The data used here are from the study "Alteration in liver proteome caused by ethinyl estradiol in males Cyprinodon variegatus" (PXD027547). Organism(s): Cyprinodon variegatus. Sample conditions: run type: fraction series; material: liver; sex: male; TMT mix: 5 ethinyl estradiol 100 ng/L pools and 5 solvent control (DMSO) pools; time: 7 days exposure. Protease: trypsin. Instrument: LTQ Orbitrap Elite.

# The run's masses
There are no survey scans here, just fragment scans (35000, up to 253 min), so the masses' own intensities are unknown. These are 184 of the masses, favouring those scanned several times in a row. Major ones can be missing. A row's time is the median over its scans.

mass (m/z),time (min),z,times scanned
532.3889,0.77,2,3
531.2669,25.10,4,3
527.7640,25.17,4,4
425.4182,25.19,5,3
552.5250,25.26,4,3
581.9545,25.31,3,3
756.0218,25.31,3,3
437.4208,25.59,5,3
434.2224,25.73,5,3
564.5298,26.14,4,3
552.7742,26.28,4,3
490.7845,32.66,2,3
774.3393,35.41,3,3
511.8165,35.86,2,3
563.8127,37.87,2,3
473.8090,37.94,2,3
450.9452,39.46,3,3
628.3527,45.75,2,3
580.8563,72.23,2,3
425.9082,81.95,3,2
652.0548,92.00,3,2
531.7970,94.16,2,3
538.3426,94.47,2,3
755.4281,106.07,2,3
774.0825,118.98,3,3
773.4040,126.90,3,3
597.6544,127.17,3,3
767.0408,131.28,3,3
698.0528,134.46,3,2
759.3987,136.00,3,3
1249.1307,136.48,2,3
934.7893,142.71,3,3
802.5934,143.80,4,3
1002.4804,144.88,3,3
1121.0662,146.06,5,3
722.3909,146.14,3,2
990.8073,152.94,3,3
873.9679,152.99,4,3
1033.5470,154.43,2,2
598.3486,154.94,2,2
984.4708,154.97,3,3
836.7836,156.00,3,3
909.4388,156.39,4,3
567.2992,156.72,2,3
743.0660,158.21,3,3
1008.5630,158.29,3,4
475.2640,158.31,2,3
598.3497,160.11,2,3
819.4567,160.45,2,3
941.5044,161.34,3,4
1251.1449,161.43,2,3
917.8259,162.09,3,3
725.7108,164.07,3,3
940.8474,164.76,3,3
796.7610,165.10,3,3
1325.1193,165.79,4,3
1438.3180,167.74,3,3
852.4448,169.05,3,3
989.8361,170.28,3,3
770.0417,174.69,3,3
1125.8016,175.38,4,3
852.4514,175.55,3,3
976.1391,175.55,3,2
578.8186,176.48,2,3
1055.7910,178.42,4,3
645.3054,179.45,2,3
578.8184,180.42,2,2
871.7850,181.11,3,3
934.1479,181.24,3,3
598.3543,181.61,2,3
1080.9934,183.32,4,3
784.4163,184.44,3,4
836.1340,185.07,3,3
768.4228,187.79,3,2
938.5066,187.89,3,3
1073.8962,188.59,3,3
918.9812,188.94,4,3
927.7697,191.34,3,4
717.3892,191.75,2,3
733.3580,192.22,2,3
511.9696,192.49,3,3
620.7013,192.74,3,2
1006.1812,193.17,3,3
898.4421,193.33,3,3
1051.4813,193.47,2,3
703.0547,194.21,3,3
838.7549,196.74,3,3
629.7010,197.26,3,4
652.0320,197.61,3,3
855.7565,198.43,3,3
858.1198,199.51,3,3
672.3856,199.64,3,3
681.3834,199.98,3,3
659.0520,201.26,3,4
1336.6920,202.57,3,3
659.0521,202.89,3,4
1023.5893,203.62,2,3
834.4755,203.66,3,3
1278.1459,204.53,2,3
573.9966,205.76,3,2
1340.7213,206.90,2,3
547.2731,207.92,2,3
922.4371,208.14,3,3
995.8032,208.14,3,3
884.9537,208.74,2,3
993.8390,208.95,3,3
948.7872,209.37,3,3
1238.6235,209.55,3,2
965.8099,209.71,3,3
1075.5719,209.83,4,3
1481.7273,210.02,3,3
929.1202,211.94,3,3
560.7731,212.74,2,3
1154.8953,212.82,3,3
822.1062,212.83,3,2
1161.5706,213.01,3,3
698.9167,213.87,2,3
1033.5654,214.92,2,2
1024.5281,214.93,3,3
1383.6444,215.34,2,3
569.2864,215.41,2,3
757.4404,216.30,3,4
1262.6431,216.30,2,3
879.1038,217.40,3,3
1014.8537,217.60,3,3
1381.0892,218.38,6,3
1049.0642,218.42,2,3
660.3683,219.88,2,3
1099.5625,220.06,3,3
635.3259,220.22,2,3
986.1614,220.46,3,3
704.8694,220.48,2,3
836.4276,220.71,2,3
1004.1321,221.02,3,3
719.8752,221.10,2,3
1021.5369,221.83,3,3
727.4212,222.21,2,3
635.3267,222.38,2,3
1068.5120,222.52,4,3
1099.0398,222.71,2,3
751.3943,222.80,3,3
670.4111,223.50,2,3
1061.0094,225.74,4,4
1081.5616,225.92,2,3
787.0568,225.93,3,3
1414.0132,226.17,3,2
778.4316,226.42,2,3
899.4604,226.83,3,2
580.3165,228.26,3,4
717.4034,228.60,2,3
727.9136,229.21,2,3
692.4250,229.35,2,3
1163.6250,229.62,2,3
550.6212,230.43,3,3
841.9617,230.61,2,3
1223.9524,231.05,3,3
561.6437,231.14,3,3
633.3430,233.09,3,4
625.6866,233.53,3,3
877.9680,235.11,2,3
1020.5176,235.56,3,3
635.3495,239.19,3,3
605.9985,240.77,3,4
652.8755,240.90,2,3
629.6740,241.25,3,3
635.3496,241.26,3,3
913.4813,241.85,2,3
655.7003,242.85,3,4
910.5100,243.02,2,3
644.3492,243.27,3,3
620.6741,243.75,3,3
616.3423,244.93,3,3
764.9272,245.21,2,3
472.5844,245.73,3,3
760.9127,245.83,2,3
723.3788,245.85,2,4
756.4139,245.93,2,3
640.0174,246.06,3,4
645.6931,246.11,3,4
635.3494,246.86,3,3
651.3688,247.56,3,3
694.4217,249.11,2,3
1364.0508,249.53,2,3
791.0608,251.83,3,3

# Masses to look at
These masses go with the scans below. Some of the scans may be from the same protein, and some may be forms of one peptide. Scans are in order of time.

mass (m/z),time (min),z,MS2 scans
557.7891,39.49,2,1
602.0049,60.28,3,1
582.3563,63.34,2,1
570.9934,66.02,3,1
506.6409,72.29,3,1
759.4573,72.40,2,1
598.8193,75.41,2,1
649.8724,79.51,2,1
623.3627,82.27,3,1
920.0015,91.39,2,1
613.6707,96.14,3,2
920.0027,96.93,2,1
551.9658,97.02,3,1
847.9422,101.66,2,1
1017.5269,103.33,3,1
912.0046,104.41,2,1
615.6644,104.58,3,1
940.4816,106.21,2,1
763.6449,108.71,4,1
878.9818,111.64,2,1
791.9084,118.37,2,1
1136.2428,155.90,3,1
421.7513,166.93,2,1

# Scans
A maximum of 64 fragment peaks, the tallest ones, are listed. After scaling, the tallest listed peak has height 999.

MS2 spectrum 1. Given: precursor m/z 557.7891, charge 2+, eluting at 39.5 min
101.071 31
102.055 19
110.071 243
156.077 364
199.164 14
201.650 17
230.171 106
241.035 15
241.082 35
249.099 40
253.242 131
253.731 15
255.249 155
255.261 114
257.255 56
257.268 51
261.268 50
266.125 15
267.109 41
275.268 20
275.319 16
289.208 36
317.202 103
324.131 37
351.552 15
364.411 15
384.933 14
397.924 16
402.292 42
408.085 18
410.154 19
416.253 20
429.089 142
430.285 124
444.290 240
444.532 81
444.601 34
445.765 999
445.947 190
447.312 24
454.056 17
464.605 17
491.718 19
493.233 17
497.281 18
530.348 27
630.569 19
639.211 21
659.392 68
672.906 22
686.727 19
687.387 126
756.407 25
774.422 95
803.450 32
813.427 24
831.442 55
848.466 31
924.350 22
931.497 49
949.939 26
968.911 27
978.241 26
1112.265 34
Ion assignments: 156.077 y1 +H, 317.202 b1 +[TMT6plex]-S, 430.285 b2 +I, 687.387 b4 +QE, 774.422 b5 +S, 831.442 b6 +G, 266.125 y2-18, 267.109 y2-17, 324.131 y3-17, 756.407 b5-18, 813.427 b6-18, 289.208 a1, 402.292 a2, 530.348 a3, 659.392 a4, 803.450 a6, 101.071 Imm-Q, 102.055 Imm-E, 110.071 Imm-H, 230.171 whole tag
Sequence: [TMT6plex]-SIQESGQH [very strong]
Protein: DNA-damage inducible protein 2 (A0A3Q2DE73)

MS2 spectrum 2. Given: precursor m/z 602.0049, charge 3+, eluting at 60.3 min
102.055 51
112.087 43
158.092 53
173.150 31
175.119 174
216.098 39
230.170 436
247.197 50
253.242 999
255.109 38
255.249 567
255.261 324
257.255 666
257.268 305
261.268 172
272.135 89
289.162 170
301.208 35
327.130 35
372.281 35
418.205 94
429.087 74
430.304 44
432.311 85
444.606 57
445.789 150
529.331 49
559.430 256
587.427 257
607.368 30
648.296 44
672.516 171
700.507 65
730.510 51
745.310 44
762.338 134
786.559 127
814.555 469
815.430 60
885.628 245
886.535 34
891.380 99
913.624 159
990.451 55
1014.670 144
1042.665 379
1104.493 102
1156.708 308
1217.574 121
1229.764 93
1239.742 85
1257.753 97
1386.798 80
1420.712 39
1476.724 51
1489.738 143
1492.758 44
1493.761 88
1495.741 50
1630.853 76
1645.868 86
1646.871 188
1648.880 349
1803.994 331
Ion assignments: 175.119 y1 +R, 289.162 y2 +N, 418.205 y3 +E, 648.296 y5 +TE, 762.338 y6 +N, 891.380 y7 +E, 990.451 y8 +V, 1104.493 y9 +N, 1217.574 y10 +I, 587.427 b1 +[TMT6plex]-K[TMT6plex], 700.507 b2 +I, 814.555 b3 +N, 913.624 b4 +V, 1042.665 b5 +E, 1156.708 b6 +N, 1257.753 b7 +T, 1386.798 b8 +E, 158.092 y1-17, 272.135 y2-17, 745.310 y6-17, 1239.742 b7-18, 559.430 a1, 672.516 a2, 786.559 a3, 885.628 a4, 1014.670 a5, 1229.764 a7, 1803.994 precursor, 102.055 Imm-E, 112.087 Imm-R-17, 230.170 whole tag
Sequence: [TMT6plex]-K[TMT6plex]INVENTEENR [very strong]
Protein: Fructose-bisphosphate aldolase (A0A3Q2GRH8)

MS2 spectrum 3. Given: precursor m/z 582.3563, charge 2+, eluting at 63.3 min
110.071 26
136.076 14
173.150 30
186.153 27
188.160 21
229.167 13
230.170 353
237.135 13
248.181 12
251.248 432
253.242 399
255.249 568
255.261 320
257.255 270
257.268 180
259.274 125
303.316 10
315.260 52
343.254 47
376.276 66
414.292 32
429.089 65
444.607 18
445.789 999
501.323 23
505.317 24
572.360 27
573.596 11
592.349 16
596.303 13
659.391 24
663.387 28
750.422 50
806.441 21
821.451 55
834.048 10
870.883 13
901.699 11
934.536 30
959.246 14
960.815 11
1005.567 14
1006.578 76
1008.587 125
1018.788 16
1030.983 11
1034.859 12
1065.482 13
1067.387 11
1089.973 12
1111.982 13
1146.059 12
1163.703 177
Ion assignments: 376.276 y1 +K[TMT6plex], 505.317 y2 +E, 592.349 y3 +S, 663.387 y4 +A, 750.422 y5 +S, 821.451 y6 +A, 343.254 b1 +[TMT6plex]-L, 414.292 b2 +A, 501.323 b3 +S, 572.360 b4 +A, 659.391 b5 +S, 315.260 a1, 1163.703 precursor, 230.170 whole tag
Sequence: [TMT6plex]-LASASEK[TMT6plex] [strong]
Protein: WD repeat domain, phosphoinositide interacting 1 (A0A3Q2DF59)

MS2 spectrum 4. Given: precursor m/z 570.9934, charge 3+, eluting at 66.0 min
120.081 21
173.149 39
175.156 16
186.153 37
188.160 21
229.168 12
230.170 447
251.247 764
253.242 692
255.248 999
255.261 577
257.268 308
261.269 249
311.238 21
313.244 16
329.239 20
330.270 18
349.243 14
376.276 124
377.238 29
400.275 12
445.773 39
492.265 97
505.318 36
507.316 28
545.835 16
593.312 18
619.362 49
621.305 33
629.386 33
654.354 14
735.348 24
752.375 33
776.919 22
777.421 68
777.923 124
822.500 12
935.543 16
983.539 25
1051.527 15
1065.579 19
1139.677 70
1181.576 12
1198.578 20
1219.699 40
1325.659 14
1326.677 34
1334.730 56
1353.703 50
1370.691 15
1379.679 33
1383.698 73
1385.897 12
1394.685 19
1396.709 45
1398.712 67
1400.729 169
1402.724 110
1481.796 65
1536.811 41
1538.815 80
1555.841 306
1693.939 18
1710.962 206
Ion assignments: 376.276 y1 +K[TMT6plex], 505.318 y2 +E, 619.362 y3 +N, 545.835 y5(2+) +NK[TMT6plex], 1219.699 y6 +E, 1334.730 y7 +D, 377.238 b1 +[TMT6plex]-F, 492.265 b2 +D, 621.305 b3 +E, 735.348 b4 +N, 349.243 a1, 593.312 a3, 1710.962 precursor, 120.081 Imm-F, 230.170 whole tag
Sequence: [TMT6plex]-FDENK[TMT6plex]NEK[TMT6plex] [strong]
Protein: NADH dehydrogenase [ubiquinone] 1 beta subcomplex subunit 9 (A0A3Q2C9K6)

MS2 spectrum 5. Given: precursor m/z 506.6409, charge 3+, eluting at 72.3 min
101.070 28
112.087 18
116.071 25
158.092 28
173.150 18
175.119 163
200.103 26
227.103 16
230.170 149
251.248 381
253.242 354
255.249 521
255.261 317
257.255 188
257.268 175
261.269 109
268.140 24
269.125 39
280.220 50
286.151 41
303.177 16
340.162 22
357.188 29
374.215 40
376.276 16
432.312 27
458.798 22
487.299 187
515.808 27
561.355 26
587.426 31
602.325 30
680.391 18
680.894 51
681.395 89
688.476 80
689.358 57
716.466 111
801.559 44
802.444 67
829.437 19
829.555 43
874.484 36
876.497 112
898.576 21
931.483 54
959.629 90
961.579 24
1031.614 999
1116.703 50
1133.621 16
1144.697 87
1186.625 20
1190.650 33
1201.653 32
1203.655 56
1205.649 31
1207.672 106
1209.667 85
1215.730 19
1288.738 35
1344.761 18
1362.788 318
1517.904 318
Ion assignments: 175.119 y1 +R, 303.177 y2 +Q, 374.215 y3 +A, 487.299 y4 +I, 602.325 y5 +D, 689.358 y6 +S, 802.444 y7 +L, 931.483 y8 +E, 587.426 b1 +[TMT6plex]-K[TMT6plex], 716.466 b2 +E, 829.555 b3 +L, 458.798 b4(2+) +S, 1031.614 b5 +D, 1144.697 b6 +I, 1215.730 b7 +A, 158.092 y1-17, 286.151 y2-17, 357.188 y3-17, 898.576 b4-18, 688.476 a2, 801.559 a3, 1116.703 a6, 1517.904 precursor, 101.070 Imm-Q, 112.087 Imm-R-17, 230.170 whole tag
Sequence: [TMT6plex]-K[TMT6plex]ELSDIAQR [very strong]
Protein: Fructose-bisphosphate aldolase (A0A3Q2GRH8)

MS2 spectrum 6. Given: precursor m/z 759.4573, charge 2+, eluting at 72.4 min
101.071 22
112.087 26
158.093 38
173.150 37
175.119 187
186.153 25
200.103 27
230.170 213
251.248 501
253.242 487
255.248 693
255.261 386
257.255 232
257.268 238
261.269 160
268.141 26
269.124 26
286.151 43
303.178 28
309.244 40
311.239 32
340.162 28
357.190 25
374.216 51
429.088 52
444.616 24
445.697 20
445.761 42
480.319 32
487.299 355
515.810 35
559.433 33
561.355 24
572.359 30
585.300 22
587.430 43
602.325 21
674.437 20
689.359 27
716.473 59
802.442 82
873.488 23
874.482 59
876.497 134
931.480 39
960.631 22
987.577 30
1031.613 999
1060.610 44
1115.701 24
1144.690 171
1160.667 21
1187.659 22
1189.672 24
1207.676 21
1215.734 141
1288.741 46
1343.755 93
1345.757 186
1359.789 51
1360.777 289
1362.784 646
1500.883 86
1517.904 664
The same neutral mass as scan 5, in a different charge state and at about the same time. The peaks in common include scan 5's y1, y2, y3, y4, y5, y6, y7 and y8.
Ion assignments: 175.119 y1 +R, 303.178 y2 +Q, 374.216 y3 +A, 487.299 y4 +I, 602.325 y5 +D, 689.359 y6 +S, 802.442 y7 +L, 931.480 y8 +E, 587.430 b1 +[TMT6plex]-K[TMT6plex], 716.473 b2 +E, 1031.613 b5 +LSD, 1144.690 b6 +I, 1215.734 b7 +A, 158.093 y1-17, 286.151 y2-17, 357.190 y3-17, 585.300 y5-17, 559.433 a1, 1517.904 precursor, 101.071 Imm-Q, 112.087 Imm-R-17, 230.170 whole tag
Sequence: [TMT6plex]-K[TMT6plex]ELSDIAQR [very strong]
Protein: Fructose-bisphosphate aldolase (A0A3Q2GRH8)

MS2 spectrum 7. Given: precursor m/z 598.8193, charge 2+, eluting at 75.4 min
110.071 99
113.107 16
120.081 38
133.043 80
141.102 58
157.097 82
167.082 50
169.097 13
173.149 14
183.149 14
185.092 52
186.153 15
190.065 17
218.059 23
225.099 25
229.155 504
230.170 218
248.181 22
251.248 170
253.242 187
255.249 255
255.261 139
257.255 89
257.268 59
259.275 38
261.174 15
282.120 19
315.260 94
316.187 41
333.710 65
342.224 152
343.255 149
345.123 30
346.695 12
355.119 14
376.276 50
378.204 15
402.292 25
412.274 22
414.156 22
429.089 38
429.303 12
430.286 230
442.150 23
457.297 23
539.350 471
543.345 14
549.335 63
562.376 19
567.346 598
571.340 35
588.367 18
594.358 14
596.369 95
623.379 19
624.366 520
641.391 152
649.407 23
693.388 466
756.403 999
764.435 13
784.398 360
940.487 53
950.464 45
Ion assignments: 229.155 y2 +PL, 316.187 y3 +S, 343.255 b1 +[TMT6plex]-I, 430.286 b2 +S, 567.346 b3 +H, 624.366 b4 +G, 784.398 b5 +C[Carbamidomethyl], 412.274 b2-18, 549.335 b3-18, 950.464 b7-18, 315.260 a1, 402.292 a2, 539.350 a3, 596.369 a4, 756.403 a5, 157.097 int. PS-28, 167.082 int. PS-18, 185.092 int. PS, 190.065 int. GC[Carbamidomethyl]-28, 218.059 int. GC[Carbamidomethyl], 225.099 int. SH, 282.120 int. SHG, 345.123 int. C[Carbamidomethyl]PS, 355.119 int. HGC[Carbamidomethyl], 442.150 int. SHGC[Carbamidomethyl], 110.071 Imm-H, 133.043 Imm-C(cam), 230.170 whole tag
Sequence: [TMT6plex]-ISHGC[Carbamidomethyl]PSPL [very strong]
Protein: Fructose-bisphosphate aldolase (A0A3Q2GRH8)

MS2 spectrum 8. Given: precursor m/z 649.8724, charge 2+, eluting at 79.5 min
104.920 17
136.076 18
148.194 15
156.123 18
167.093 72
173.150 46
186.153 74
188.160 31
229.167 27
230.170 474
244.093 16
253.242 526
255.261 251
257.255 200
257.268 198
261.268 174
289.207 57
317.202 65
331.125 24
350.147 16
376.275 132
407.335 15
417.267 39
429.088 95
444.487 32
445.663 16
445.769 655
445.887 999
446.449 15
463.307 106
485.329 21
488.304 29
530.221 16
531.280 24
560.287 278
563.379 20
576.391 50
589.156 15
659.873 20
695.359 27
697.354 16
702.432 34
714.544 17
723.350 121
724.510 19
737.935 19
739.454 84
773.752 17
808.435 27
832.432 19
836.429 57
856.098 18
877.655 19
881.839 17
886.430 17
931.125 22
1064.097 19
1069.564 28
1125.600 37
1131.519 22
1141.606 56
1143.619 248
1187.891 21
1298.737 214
Ion assignments: 376.275 y1 +K[TMT6plex], 463.307 y2 +S, 576.391 y3 +L, 739.454 y4 +Y, 317.202 b1 +[TMT6plex]-S, 560.287 b3 +QD, 723.350 b4 +Y, 836.429 b5 +L, 289.207 a1, 417.267 a2, 695.359 a4, 808.435 a5, 1298.737 precursor, 136.076 Imm-Y, 230.170 whole tag
Sequence: [TMT6plex]-SQDYLSK[TMT6plex] [weak]
Protein: Uncharacterized protein (A0A3Q2DWU2), if the peptide is right

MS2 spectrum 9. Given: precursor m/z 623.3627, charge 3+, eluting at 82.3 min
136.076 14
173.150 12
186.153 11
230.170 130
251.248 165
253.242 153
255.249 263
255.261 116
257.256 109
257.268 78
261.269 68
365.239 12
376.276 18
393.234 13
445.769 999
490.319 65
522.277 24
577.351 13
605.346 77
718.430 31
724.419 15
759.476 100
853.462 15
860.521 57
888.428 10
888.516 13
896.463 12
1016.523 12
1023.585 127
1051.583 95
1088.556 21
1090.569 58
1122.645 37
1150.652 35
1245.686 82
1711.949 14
Ion assignments: 376.276 y1 +K[TMT6plex], 490.319 y3 +GG, 605.346 y4 +N[Deamidated], 718.430 y5 +I, 759.476 b3 +[TMT6plex]-K[TMT6plex]GD, 888.516 b4 +E, 1051.583 b5 +Y, 1150.652 b6 +V, 860.521 a4, 1023.585 a5, 136.076 Imm-Y, 230.170 whole tag
Sequence: [TMT6plex]-K[TMT6plex]GDEYVIN[Deamidated]GGK[TMT6plex] [strong]
Protein: Zgc:85777 (A0A3Q2GKD6)

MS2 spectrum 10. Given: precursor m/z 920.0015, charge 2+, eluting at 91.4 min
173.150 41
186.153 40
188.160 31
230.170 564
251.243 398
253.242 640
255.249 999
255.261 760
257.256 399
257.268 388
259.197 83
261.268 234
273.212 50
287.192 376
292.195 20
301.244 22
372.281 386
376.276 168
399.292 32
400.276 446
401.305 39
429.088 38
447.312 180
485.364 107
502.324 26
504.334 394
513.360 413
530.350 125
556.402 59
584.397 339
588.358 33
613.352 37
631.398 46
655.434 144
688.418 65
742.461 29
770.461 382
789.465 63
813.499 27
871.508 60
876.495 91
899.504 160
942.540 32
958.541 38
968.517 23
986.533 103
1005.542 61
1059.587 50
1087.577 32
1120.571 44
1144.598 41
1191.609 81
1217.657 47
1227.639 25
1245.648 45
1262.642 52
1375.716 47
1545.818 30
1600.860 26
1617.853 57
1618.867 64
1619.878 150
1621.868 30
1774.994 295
Ion assignments: 376.276 y1 +K[TMT6plex], 447.312 y2 +A, 287.192 b1 +[TMT6plex]-G, 400.276 b2 +I, 513.360 b3 +L, 584.397 b4 +A, 655.434 b5 +A, 770.461 b6 +D, 899.504 b7 +E, 986.533 b8 +S, 1087.577 b9 +T, 1144.598 b10 +G, 1245.648 b11 +T, 530.350 y3-64, 631.398 y4-64, 688.418 y5-64, 789.465 y6-64, 876.495 y7-64, 1005.542 y8-64, 1120.571 y9-64, 1191.609 y10-64, 1262.642 y11-64, 968.517 b8-18, 1227.639 b11-18, 259.197 a1, 372.281 a2, 485.364 a3, 556.402 a4, 742.461 a6, 871.508 a7, 958.541 a8, 1059.587 a9, 1217.657 a11, 230.170 whole tag
Sequence: [TMT6plex]-GILAADESTGTM[Oxidation]AK[TMT6plex] [very strong]
Protein: Fructose-bisphosphate aldolase (A0A3Q2GRH8)

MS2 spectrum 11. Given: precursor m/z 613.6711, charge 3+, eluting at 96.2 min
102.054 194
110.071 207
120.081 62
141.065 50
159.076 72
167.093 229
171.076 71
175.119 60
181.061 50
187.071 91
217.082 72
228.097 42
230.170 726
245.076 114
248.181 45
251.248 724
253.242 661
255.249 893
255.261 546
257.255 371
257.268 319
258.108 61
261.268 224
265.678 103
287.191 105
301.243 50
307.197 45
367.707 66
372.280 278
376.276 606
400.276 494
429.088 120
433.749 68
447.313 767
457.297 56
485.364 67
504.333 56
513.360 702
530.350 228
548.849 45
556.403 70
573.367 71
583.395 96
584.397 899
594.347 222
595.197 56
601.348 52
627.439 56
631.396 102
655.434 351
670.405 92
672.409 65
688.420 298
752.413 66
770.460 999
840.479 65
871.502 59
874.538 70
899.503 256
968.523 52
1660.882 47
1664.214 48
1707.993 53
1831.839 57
Same neutral mass as scan 10, in a different charge state, but 5 min later. Recurring here: scan 10's b2, b3, b4, b5, b6, b7, y1 and y2.
Ion assignments: 376.276 y1 +K[TMT6plex], 447.313 y2 +A, 594.347 y3 +M[Oxidation], 752.413 y5 +GT, 287.191 b1 +[TMT6plex]-G, 400.276 b2 +I, 513.360 b3 +L, 584.397 b4 +A, 655.434 b5 +A, 770.460 b6 +D, 899.503 b7 +E, 530.350 y3-64, 631.396 y4-64, 688.420 y5-64, 367.707 y5-18(2+), 968.523 b8-18, 372.280 a2, 485.364 a3, 556.403 a4, 627.439 a5, 871.502 a7, 141.065 int. TG-18, 159.076 int. TG, 187.071 int. AD, 217.082 int. ES, 245.076 int. DE, 258.108 int. AAD, 102.054 Imm-E, 230.170 whole tag
Sequence: [TMT6plex]-GILAADESTGTM[Oxidation]AK[TMT6plex] [very strong]
Protein: Fructose-bisphosphate aldolase (A0A3Q2GRH8)

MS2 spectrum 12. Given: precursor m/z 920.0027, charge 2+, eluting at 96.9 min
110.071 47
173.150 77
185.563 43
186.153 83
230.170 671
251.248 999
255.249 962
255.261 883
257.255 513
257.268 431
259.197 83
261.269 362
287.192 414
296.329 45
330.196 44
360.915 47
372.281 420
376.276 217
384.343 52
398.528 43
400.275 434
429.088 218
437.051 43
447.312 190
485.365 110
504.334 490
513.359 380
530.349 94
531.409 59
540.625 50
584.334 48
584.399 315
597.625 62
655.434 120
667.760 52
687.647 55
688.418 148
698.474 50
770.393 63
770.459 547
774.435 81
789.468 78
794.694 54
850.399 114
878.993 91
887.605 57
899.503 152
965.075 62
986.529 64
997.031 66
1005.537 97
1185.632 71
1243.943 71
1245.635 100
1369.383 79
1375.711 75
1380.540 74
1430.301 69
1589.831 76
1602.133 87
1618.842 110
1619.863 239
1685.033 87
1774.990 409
Same neutral mass as scan 11, in a different charge state. Recurring here: scan 11's b2, b3, b4, b5, b6, b7, y1 and y2.
Ion assignments: 376.276 y1 +K[TMT6plex], 447.312 y2 +A, 287.192 b1 +[TMT6plex]-G, 400.275 b2 +I, 513.359 b3 +L, 584.399 b4 +A, 655.434 b5 +A, 770.459 b6 +D, 899.503 b7 +E, 986.529 b8 +S, 530.349 y3-64, 688.418 y5-64, 789.468 y6-64, 1005.537 y8-64, 259.197 a1, 372.281 a2, 485.365 a3, 230.170 whole tag
Sequence: [TMT6plex]-GILAADESTGTM[Oxidation]AK[TMT6plex] [very strong]
Protein: Fructose-bisphosphate aldolase (A0A3Q2GRH8)

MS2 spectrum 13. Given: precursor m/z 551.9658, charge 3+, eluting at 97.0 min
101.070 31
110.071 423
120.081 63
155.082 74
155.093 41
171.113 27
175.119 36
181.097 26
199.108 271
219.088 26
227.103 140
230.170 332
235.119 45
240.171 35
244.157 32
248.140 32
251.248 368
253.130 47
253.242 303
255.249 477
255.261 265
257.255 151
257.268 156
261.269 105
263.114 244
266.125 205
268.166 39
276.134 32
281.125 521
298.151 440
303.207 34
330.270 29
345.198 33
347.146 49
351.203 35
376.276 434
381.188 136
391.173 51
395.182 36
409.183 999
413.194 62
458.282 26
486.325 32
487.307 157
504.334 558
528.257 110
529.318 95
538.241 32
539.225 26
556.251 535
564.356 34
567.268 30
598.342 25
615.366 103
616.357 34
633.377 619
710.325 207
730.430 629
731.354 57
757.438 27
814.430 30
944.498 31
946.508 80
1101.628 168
Ion assignments: 376.276 y1 +K[TMT6plex], 504.334 y2 +Q, 633.377 y3 +E, 730.430 y4 +P, 281.125 b2 +[Acetyl]-TH, 409.183 b3 +Q, 556.251 b4 +F, 710.325 b6 +PG, 486.325 y2-18, 487.307 y2-17, 244.157 y2-17(2+), 615.366 y3-18, 616.357 y3-17, 263.114 b2-18, 391.173 b3-18, 538.241 b4-18, 539.225 b4-17, 567.268 b10-17(2+), 253.130 a2, 381.188 a3, 528.257 a4, 155.082 int. PG, 171.113 int. GL, 181.097 int. TP-18, 199.108 int. TP, 227.103 int. PE, 248.140 int. QF-28, 266.125 int. HQ, 268.166 int. PGL, 276.134 int. QF, 413.194 int. HQF, 101.070 Imm-Q, 110.071 Imm-H, 120.081 Imm-F, 230.170 whole tag
Sequence: [Acetyl]-THQFPGLTPEQK[TMT6plex] [very strong]
Protein: Fructose-bisphosphate aldolase (A0A3Q2GRH8)

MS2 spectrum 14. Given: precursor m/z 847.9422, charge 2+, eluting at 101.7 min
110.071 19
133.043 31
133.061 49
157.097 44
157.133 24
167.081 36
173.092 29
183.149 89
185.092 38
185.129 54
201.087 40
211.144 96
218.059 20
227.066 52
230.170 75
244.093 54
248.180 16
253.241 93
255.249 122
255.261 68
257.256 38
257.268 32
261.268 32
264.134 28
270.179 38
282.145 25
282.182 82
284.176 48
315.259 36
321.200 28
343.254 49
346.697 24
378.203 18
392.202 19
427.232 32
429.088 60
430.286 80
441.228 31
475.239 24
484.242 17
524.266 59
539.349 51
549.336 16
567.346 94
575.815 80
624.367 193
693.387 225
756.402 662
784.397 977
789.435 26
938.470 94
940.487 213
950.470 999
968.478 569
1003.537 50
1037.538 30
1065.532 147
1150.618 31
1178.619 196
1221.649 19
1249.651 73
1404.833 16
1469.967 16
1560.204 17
Compared with scan 7, the neutral mass is about 498.25 Da heavier. The peaks in common include that scan's b1, b2, b3, b4 and b5.
Ion assignments: 133.061 y1 +N, 343.254 b1 +[TMT6plex]-I, 430.286 b2 +S, 567.346 b3 +H, 624.367 b4 +G, 784.397 b5 +C[Carbamidomethyl], 968.478 b7 +PS, 1065.532 b8 +P, 1178.619 b9 +L, 1249.651 b10 +A, 244.093 y2-18, 549.336 b3-18, 950.470 b7-18, 524.266 b8-18(2+), 315.259 a1, 539.349 a3, 756.402 a5, 940.487 a7, 1037.538 a8, 1150.618 a9, 157.097 int. PS-28, 157.133 int. LA-28, 167.081 int. PS-18, 173.092 int. AE-28, 183.149 int. PL-28, 185.092 int. PS, 185.129 int. LA, 201.087 int. AE, 211.144 int. PL, 218.059 int. GC[Carbamidomethyl], 264.134 int. PSP-18, 282.145 int. PSP, 282.182 int. PLA, 110.071 Imm-H, 133.043 Imm-C(cam), 230.170 whole tag
Sequence: [TMT6plex]-ISHGC[Carbamidomethyl]PSPLAIAEN [very strong]
Protein: Fructose-bisphosphate aldolase (A0A3Q2GRH8)

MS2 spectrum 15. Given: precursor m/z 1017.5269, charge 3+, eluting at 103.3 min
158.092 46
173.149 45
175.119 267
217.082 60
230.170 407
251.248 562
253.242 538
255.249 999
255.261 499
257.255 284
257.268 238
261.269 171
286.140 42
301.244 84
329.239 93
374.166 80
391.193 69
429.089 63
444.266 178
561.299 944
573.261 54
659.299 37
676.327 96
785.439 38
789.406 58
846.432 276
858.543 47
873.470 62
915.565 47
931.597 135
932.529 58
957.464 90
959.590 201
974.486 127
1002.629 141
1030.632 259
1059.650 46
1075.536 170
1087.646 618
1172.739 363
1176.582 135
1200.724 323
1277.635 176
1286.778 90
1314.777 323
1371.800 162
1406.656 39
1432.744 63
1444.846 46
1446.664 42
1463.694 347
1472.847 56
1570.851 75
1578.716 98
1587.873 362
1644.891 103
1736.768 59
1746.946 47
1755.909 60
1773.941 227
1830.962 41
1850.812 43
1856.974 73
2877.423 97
Ion assignments: 175.119 y1 +R, 391.193 y3 +SE, 561.299 y5 +GL, 676.327 y6 +D, 789.406 y7 +L, 846.432 y8 +G, 974.486 y9 +Q, 1075.536 y10 +T, 1176.582 y11 +T, 1277.635 y12 +T, 1406.656 y13 +E, 1463.694 y14 +G, 1578.716 y15 +D, 1736.768 y17 +GT, 1850.812 y18 +N, 329.239 b1 +[TMT6plex]-V, 444.266 b2 +D, 858.543 b4 +K[TMT6plex]G, 959.590 b5 +T, 1030.632 b6 +A, 1087.646 b7 +G, 1200.724 b8 +L, 1314.777 b9 +N, 1371.800 b10 +G, 1472.847 b11 +T, 1587.873 b12 +D, 1644.891 b13 +G, 1773.941 b14 +E, 158.092 y1-17, 374.166 y3-17, 659.299 y6-17, 957.464 y9-17, 1446.664 y14-17, 1570.851 b12-17, 785.439 b12-18(2+), 1755.909 b14-18, 1856.974 b15-18, 301.244 a1, 931.597 a5, 1002.629 a6, 1059.650 a7, 1172.739 a8, 1286.778 a9, 1444.846 a11, 217.082 int. TD, 286.140 int. GLD, 230.170 whole tag
Sequence: [TMT6plex]-VDK[TMT6plex]GTAGLNGTDGETTTQGLDGLSER [very strong]
Protein: Fructose-bisphosphate aldolase (A0A3Q2GRH8)

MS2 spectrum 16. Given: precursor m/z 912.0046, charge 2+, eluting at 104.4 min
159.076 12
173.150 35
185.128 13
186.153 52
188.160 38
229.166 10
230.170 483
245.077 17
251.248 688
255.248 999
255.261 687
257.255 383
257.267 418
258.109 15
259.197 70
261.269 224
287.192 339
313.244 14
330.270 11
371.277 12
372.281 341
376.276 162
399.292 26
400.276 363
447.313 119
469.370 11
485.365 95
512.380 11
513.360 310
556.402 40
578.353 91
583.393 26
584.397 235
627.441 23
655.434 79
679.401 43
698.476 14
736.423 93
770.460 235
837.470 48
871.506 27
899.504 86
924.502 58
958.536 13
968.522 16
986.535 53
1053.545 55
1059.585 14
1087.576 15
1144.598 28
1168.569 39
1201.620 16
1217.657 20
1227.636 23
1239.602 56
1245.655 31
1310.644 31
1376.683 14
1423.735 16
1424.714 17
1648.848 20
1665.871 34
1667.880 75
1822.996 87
Compared with scan 10, this peptide measures about 15.99 Da lighter. The peaks in common include scan 10's b6, b7, b8, b9, b10, b11, y1 and y2.
Ion assignments: 376.276 y1 +K[TMT6plex], 447.313 y2 +A, 578.353 y3 +M, 679.401 y4 +T, 736.423 y5 +G, 837.470 y6 +T, 924.502 y7 +S, 1053.545 y8 +E, 1168.569 y9 +D, 1239.602 y10 +A, 1310.644 y11 +A, 1423.735 y12 +L, 287.192 b1 +[TMT6plex]-G, 400.276 b2 +I, 513.360 b3 +L, 584.397 b4 +A, 655.434 b5 +A, 770.460 b6 +D, 899.504 b7 +E, 986.535 b8 +S, 1087.576 b9 +T, 1144.598 b10 +G, 1245.655 b11 +T, 1376.683 b12 +M, 968.522 b8-18, 1227.636 b11-18, 259.197 a1, 372.281 a2, 485.365 a3, 556.402 a4, 627.441 a5, 871.506 a7, 958.536 a8, 1059.585 a9, 1217.657 a11, 1822.996 precursor, 159.076 int. TG, 185.128 int. LA, 245.077 int. DE, 258.109 int. AAD, 230.170 whole tag
Sequence: [TMT6plex]-GILAADESTGTMAK[TMT6plex] [very strong]
Protein: Fructose-bisphosphate aldolase (A0A3Q2GRH8)

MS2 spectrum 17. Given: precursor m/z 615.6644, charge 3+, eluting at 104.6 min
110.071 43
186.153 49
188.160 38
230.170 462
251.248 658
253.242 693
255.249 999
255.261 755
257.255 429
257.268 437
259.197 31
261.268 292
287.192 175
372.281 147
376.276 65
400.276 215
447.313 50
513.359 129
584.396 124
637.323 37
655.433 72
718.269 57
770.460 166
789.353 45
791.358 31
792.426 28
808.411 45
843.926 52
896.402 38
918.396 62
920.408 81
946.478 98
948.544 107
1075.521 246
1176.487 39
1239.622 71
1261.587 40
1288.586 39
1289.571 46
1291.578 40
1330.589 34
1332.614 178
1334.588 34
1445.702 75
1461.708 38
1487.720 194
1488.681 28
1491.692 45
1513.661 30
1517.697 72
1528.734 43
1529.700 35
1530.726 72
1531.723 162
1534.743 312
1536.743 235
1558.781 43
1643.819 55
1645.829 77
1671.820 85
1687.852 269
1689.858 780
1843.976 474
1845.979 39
Against scan 16, this peptide measures about 21.98 Da heavier. The peaks in common include that scan's b1, b2, b3, b4, b5, b6, y1 and y2. Shifted by that mass: scan 16's y8 to 1075.521, y10 to 1261.587, y11 to 1332.614, y12 to 1445.702.
Ion assignments: 376.276 y1 +K[TMT6plex], 447.313 y2 +A, 1075.521 y8, 1261.587 y10 +AD, 1332.614 y11 +A, 1445.702 y12 +L, 1558.781 y13 +I, 287.192 b1 +[TMT6plex]-G, 400.276 b2 +I, 513.359 b3 +L, 584.396 b4 +A, 655.433 b5 +A, 770.460 b6 +D, 259.197 a1, 372.281 a2, 230.170 whole tag
Sequence: [TMT6plex]-GILAADESTGTMAK[TMT6plex] plus a sodium ion in place of a proton (+21.982 Da), site not determined [strong]
Protein: Fructose-bisphosphate aldolase (A0A3Q2GRH8)

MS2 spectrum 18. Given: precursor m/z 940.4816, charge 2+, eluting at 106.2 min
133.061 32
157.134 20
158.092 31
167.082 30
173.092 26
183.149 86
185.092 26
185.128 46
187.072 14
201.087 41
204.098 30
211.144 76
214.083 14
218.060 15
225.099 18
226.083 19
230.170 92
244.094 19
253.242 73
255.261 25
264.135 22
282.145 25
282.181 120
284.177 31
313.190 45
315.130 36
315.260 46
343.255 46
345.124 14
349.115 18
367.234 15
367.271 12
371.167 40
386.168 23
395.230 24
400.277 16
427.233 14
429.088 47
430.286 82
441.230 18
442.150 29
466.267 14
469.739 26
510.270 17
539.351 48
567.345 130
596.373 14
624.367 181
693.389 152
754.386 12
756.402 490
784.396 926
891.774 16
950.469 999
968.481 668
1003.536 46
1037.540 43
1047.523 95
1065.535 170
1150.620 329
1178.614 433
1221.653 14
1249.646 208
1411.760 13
Compared with scan 14, the neutral mass is about 185.08 Da heavier. Recurring here: scan 14's b3, b4, b5, b7, b8, b9, b10 and y1.
Ion assignments: 133.061 y1 +N, 204.098 y2 +A, 343.255 b1 +[TMT6plex]-I, 430.286 b2 +S, 567.345 b3 +H, 624.367 b4 +G, 784.396 b5 +C[Carbamidomethyl], 968.481 b7 +PS, 1065.535 b8 +P, 1178.614 b9 +L, 1249.646 b10 +A, 187.072 y2-17, 950.469 b7-18, 1047.523 b8-18, 315.260 a1, 539.351 a3, 596.373 a4, 756.402 a5, 1037.540 a8, 1150.620 a9, 1221.653 a10, 157.134 int. LA-28, 167.082 int. PS-18, 173.092 int. AE-28, 183.149 int. PL-28, 185.092 int. PS, 185.128 int. LA, 201.087 int. AE, 211.144 int. PL, 218.060 int. GC[Carbamidomethyl], 225.099 int. SH, 226.083 int. EN-18, 244.094 int. EN, 264.135 int. PSP-18, 282.145 int. PSP, 282.181 int. PLA, 315.130 int. AEN, 345.124 int. C[Carbamidomethyl]PS, 386.168 int. AENA, 395.230 int. PSPL, 442.150 int. SHGC[Carbamidomethyl], 466.267 int. PSPLA, 230.170 whole tag
Sequence: [TMT6plex]-ISHGC[Carbamidomethyl]PSPLAIAENAN [very strong]
Protein: Fructose-bisphosphate aldolase (A0A3Q2GRH8)

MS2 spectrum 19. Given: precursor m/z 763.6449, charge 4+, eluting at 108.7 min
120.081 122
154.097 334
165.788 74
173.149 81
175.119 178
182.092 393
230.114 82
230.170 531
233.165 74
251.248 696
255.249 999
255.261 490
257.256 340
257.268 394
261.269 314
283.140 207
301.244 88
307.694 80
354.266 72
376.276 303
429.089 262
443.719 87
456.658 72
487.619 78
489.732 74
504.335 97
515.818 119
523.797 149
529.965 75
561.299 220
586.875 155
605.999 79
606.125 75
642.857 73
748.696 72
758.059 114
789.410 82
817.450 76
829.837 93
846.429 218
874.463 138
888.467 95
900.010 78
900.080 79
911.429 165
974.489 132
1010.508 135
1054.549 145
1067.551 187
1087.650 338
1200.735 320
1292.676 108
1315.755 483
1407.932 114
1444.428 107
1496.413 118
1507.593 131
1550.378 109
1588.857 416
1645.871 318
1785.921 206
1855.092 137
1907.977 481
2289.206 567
Against scan 15, this peptide measures about 0.99 Da heavier. The peaks in common include scan 15's b7, b8, y1, y5, y7, y8 and y9. Shifted by that mass: scan 15's b9 to 1315.755, b12 to 1588.857, b13 to 1645.871.
Ion assignments: 175.119 y1 +R, 561.299 y5, 789.410 y7 +LD, 846.429 y8 +G, 974.489 y9 +Q, 515.818 b6(2+), 1087.650 b7 +G, 1200.735 b8 +L, 1315.755 b9 +N[Deamidated], 1588.857 b12 +GTD, 1645.871 b13 +G, 301.244 a1, 230.114 int. GTA, 230.170 whole tag
Sequence: [TMT6plex]-VDK[TMT6plex]GTAGLN[Deamidated]GTDGETTTQGLDGLSER [strong]
Protein: Fructose-bisphosphate aldolase (A0A3Q2GRH8)

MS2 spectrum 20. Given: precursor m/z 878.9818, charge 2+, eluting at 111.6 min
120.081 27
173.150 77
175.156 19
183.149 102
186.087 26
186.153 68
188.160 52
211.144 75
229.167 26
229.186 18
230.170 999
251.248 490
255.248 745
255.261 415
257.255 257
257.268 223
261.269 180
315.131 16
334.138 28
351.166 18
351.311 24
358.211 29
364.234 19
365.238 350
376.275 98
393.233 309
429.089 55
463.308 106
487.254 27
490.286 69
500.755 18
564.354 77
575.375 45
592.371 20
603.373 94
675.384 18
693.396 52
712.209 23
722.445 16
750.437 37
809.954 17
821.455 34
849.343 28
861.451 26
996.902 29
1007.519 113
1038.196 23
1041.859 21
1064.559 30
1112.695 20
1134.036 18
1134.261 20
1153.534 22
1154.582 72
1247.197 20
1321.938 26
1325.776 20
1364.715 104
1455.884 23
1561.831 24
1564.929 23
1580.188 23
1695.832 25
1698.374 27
Ion assignments: 376.275 y1 +K[TMT6plex], 463.308 y2 +S, 564.354 y3 +T, 693.396 y4 +E, 821.455 y5 +Q, 1007.519 y7 +EG, 1154.582 y8 +F, 1364.715 y10 +PI, 393.233 b1 +[TMT6plex]-Y, 490.286 b2 +P, 603.373 b3 +I, 750.437 b4 +F, 1064.559 b7 +EGQ, 675.384 y4-18, 861.451 y6-17, 365.238 a1, 575.375 a3, 722.445 a4, 315.131 int. EGQ, 334.138 int. FEG, 358.211 int. PIF, 487.254 int. PIFE, 120.081 Imm-F, 230.170 whole tag
Sequence: [TMT6plex]-YPIFEGQETSK[TMT6plex] [very strong]
Protein: Glycine--tRNA ligase (A0A3Q2CK21)

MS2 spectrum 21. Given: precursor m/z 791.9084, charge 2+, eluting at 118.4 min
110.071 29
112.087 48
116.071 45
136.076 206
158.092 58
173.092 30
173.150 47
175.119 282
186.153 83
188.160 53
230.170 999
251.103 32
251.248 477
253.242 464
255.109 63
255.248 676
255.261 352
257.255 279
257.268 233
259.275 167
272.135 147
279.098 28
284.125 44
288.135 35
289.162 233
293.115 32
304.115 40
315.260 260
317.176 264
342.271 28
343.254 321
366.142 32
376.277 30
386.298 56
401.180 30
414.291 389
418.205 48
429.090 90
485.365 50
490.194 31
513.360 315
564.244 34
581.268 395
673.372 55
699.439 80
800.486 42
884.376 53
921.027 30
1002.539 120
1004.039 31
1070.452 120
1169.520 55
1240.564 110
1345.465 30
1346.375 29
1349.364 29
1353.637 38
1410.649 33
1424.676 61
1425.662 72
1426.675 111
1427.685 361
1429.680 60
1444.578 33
Ion assignments: 175.119 y1 +R, 289.162 y2 +N, 418.205 y3 +E, 581.268 y4 +Y, 884.376 y7 +TSD, 1070.452 y8 +W, 1169.520 y9 +V, 1240.564 y10 +A, 343.254 b1 +[TMT6plex]-I, 414.291 b2 +A, 513.360 b3 +V, 699.439 b4 +W, 800.486 b5 +T, 1002.539 b7 +SD, 158.092 y1-17, 272.135 y2-17, 401.180 y3-17, 564.244 y4-17, 315.260 a1, 386.298 a2, 485.365 a3, 304.115 int. TSD, 490.194 int. WTSD, 112.087 Imm-R-17, 136.076 Imm-Y, 230.170 whole tag
Sequence: [TMT6plex]-IAVWTSDYENR [very strong]
Protein: Eukaryotic translation initiation factor 4eb (A0A3Q2EAZ9)

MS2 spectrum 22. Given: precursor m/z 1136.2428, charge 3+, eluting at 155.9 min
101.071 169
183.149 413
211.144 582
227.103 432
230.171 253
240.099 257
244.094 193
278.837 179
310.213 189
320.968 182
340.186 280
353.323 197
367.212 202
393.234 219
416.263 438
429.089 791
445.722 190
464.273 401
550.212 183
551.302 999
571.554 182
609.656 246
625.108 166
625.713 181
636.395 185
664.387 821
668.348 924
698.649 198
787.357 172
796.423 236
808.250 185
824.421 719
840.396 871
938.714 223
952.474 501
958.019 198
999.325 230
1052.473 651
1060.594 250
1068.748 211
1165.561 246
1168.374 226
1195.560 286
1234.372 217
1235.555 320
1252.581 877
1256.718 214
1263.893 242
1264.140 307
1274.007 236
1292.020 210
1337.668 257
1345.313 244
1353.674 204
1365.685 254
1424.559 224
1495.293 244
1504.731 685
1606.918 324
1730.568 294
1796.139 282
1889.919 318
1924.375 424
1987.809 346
Ion assignments: 416.263 y3 +LQR, 668.348 y5 +HD, 840.396 y7 +GD, 1052.473 y9 +PD, 1165.561 y10 +L, 1504.731 y13 +PEI, 393.234 b1 +[TMT6plex]-Y, 464.273 b2 +A, 551.302 b3 +S, 664.387 b4 +I, 824.421 b5 +C[Carbamidomethyl], 952.474 b6 +Q, 1195.560 b8 +QN[Deamidated], 1252.581 b9 +G, 1235.555 b9-17, 636.395 a4, 796.423 a5, 183.149 int. PI-28, 211.144 int. PI, 227.103 int. EP, 244.094 int. QN[Deamidated], 310.213 int. LVP, 340.186 int. PEI, 101.071 Imm-Q, 230.171 whole tag
Sequence: [TMT6plex]-YASIC[Carbamidomethyl]QQN[Deamidated]GLVPIVEPEILPDGDHDLQR [very strong]
Protein: Fructose-bisphosphate aldolase (A0A3Q2GRH8)

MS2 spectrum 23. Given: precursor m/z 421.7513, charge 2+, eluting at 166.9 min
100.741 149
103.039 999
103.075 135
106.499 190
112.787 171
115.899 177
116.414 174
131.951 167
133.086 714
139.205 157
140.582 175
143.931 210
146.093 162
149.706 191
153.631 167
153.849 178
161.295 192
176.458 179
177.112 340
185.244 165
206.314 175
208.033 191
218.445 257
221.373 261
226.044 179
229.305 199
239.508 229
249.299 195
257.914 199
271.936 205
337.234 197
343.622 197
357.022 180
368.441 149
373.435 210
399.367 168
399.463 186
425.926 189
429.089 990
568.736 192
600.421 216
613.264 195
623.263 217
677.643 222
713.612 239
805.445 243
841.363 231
Ion assignments: none
Sequence: no confident match

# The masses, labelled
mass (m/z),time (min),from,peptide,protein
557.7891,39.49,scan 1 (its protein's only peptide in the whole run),[TMT6plex]-SIQESGQH,DNA-damage inducible protein 2 (A0A3Q2DE73) (rests on one peptide)
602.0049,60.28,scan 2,[TMT6plex]-K[TMT6plex]INVENTEENR,Fructose-bisphosphate aldolase (A0A3Q2GRH8)
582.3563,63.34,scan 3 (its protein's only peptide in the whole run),[TMT6plex]-LASASEK[TMT6plex],"WD repeat domain, phosphoinositide interacting 1 (A0A3Q2DF59) (rests on one peptide)"
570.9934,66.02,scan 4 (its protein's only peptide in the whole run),[TMT6plex]-FDENK[TMT6plex]NEK[TMT6plex],NADH dehydrogenase [ubiquinone] 1 beta subcomplex subunit 9 (A0A3Q2C9K6) (rests on one peptide)
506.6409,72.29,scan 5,[TMT6plex]-K[TMT6plex]ELSDIAQR,Fructose-bisphosphate aldolase (A0A3Q2GRH8)
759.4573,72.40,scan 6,[TMT6plex]-K[TMT6plex]ELSDIAQR,Fructose-bisphosphate aldolase (A0A3Q2GRH8)
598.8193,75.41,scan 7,[TMT6plex]-ISHGC[Carbamidomethyl]PSPL,Fructose-bisphosphate aldolase (A0A3Q2GRH8)
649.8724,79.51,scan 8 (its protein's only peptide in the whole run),[TMT6plex]-SQDYLSK[TMT6plex] (uncertain),"Uncharacterized protein (A0A3Q2DWU2), if the peptide is right (rests on one peptide)"
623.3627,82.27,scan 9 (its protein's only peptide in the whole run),[TMT6plex]-K[TMT6plex]GDEYVIN[Deamidated]GGK[TMT6plex],Zgc:85777 (A0A3Q2GKD6) (rests on one peptide)
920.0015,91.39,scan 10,[TMT6plex]-GILAADESTGTM[Oxidation]AK[TMT6plex],Fructose-bisphosphate aldolase (A0A3Q2GRH8)
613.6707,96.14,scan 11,[TMT6plex]-GILAADESTGTM[Oxidation]AK[TMT6plex],Fructose-bisphosphate aldolase (A0A3Q2GRH8)
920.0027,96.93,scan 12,[TMT6plex]-GILAADESTGTM[Oxidation]AK[TMT6plex],Fructose-bisphosphate aldolase (A0A3Q2GRH8)
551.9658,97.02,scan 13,[Acetyl]-THQFPGLTPEQK[TMT6plex],Fructose-bisphosphate aldolase (A0A3Q2GRH8)
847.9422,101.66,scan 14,[TMT6plex]-ISHGC[Carbamidomethyl]PSPLAIAEN,Fructose-bisphosphate aldolase (A0A3Q2GRH8)
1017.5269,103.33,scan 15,[TMT6plex]-VDK[TMT6plex]GTAGLNGTDGETTTQGLDGLSER,Fructose-bisphosphate aldolase (A0A3Q2GRH8)
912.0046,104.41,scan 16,[TMT6plex]-GILAADESTGTMAK[TMT6plex],Fructose-bisphosphate aldolase (A0A3Q2GRH8)
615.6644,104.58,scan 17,"[TMT6plex]-GILAADESTGTMAK[TMT6plex], carrying a sodium ion in place of a proton (+21.982 Da) at an undetermined site",Fructose-bisphosphate aldolase (A0A3Q2GRH8)
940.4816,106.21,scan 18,[TMT6plex]-ISHGC[Carbamidomethyl]PSPLAIAENAN,Fructose-bisphosphate aldolase (A0A3Q2GRH8)
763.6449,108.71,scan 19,[TMT6plex]-VDK[TMT6plex]GTAGLN[Deamidated]GTDGETTTQGLDGLSER,Fructose-bisphosphate aldolase (A0A3Q2GRH8)
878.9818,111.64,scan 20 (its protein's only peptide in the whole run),[TMT6plex]-YPIFEGQETSK[TMT6plex],Glycine--tRNA ligase (A0A3Q2CK21) (rests on one peptide)
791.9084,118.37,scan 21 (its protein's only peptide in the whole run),[TMT6plex]-IAVWTSDYENR,Eukaryotic translation initiation factor 4eb (A0A3Q2EAZ9) (rests on one peptide)
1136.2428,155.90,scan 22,[TMT6plex]-YASIC[Carbamidomethyl]QQN[Deamidated]GLVPIVEPEILPDGDHDLQR,Fructose-bisphosphate aldolase (A0A3Q2GRH8)
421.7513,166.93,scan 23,no label,-

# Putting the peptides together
- Scans 2, 5, 6, 7, 10, 11, 12, 13, 14, 15, 16, 17, 18, 19 and 22: 9 peptides of Fructose-bisphosphate aldolase (A0A3Q2GRH8). These scans cover residues 2-22, 29-42, 46-56, 109-134, 154-169 and 174-201 of its 364 residues.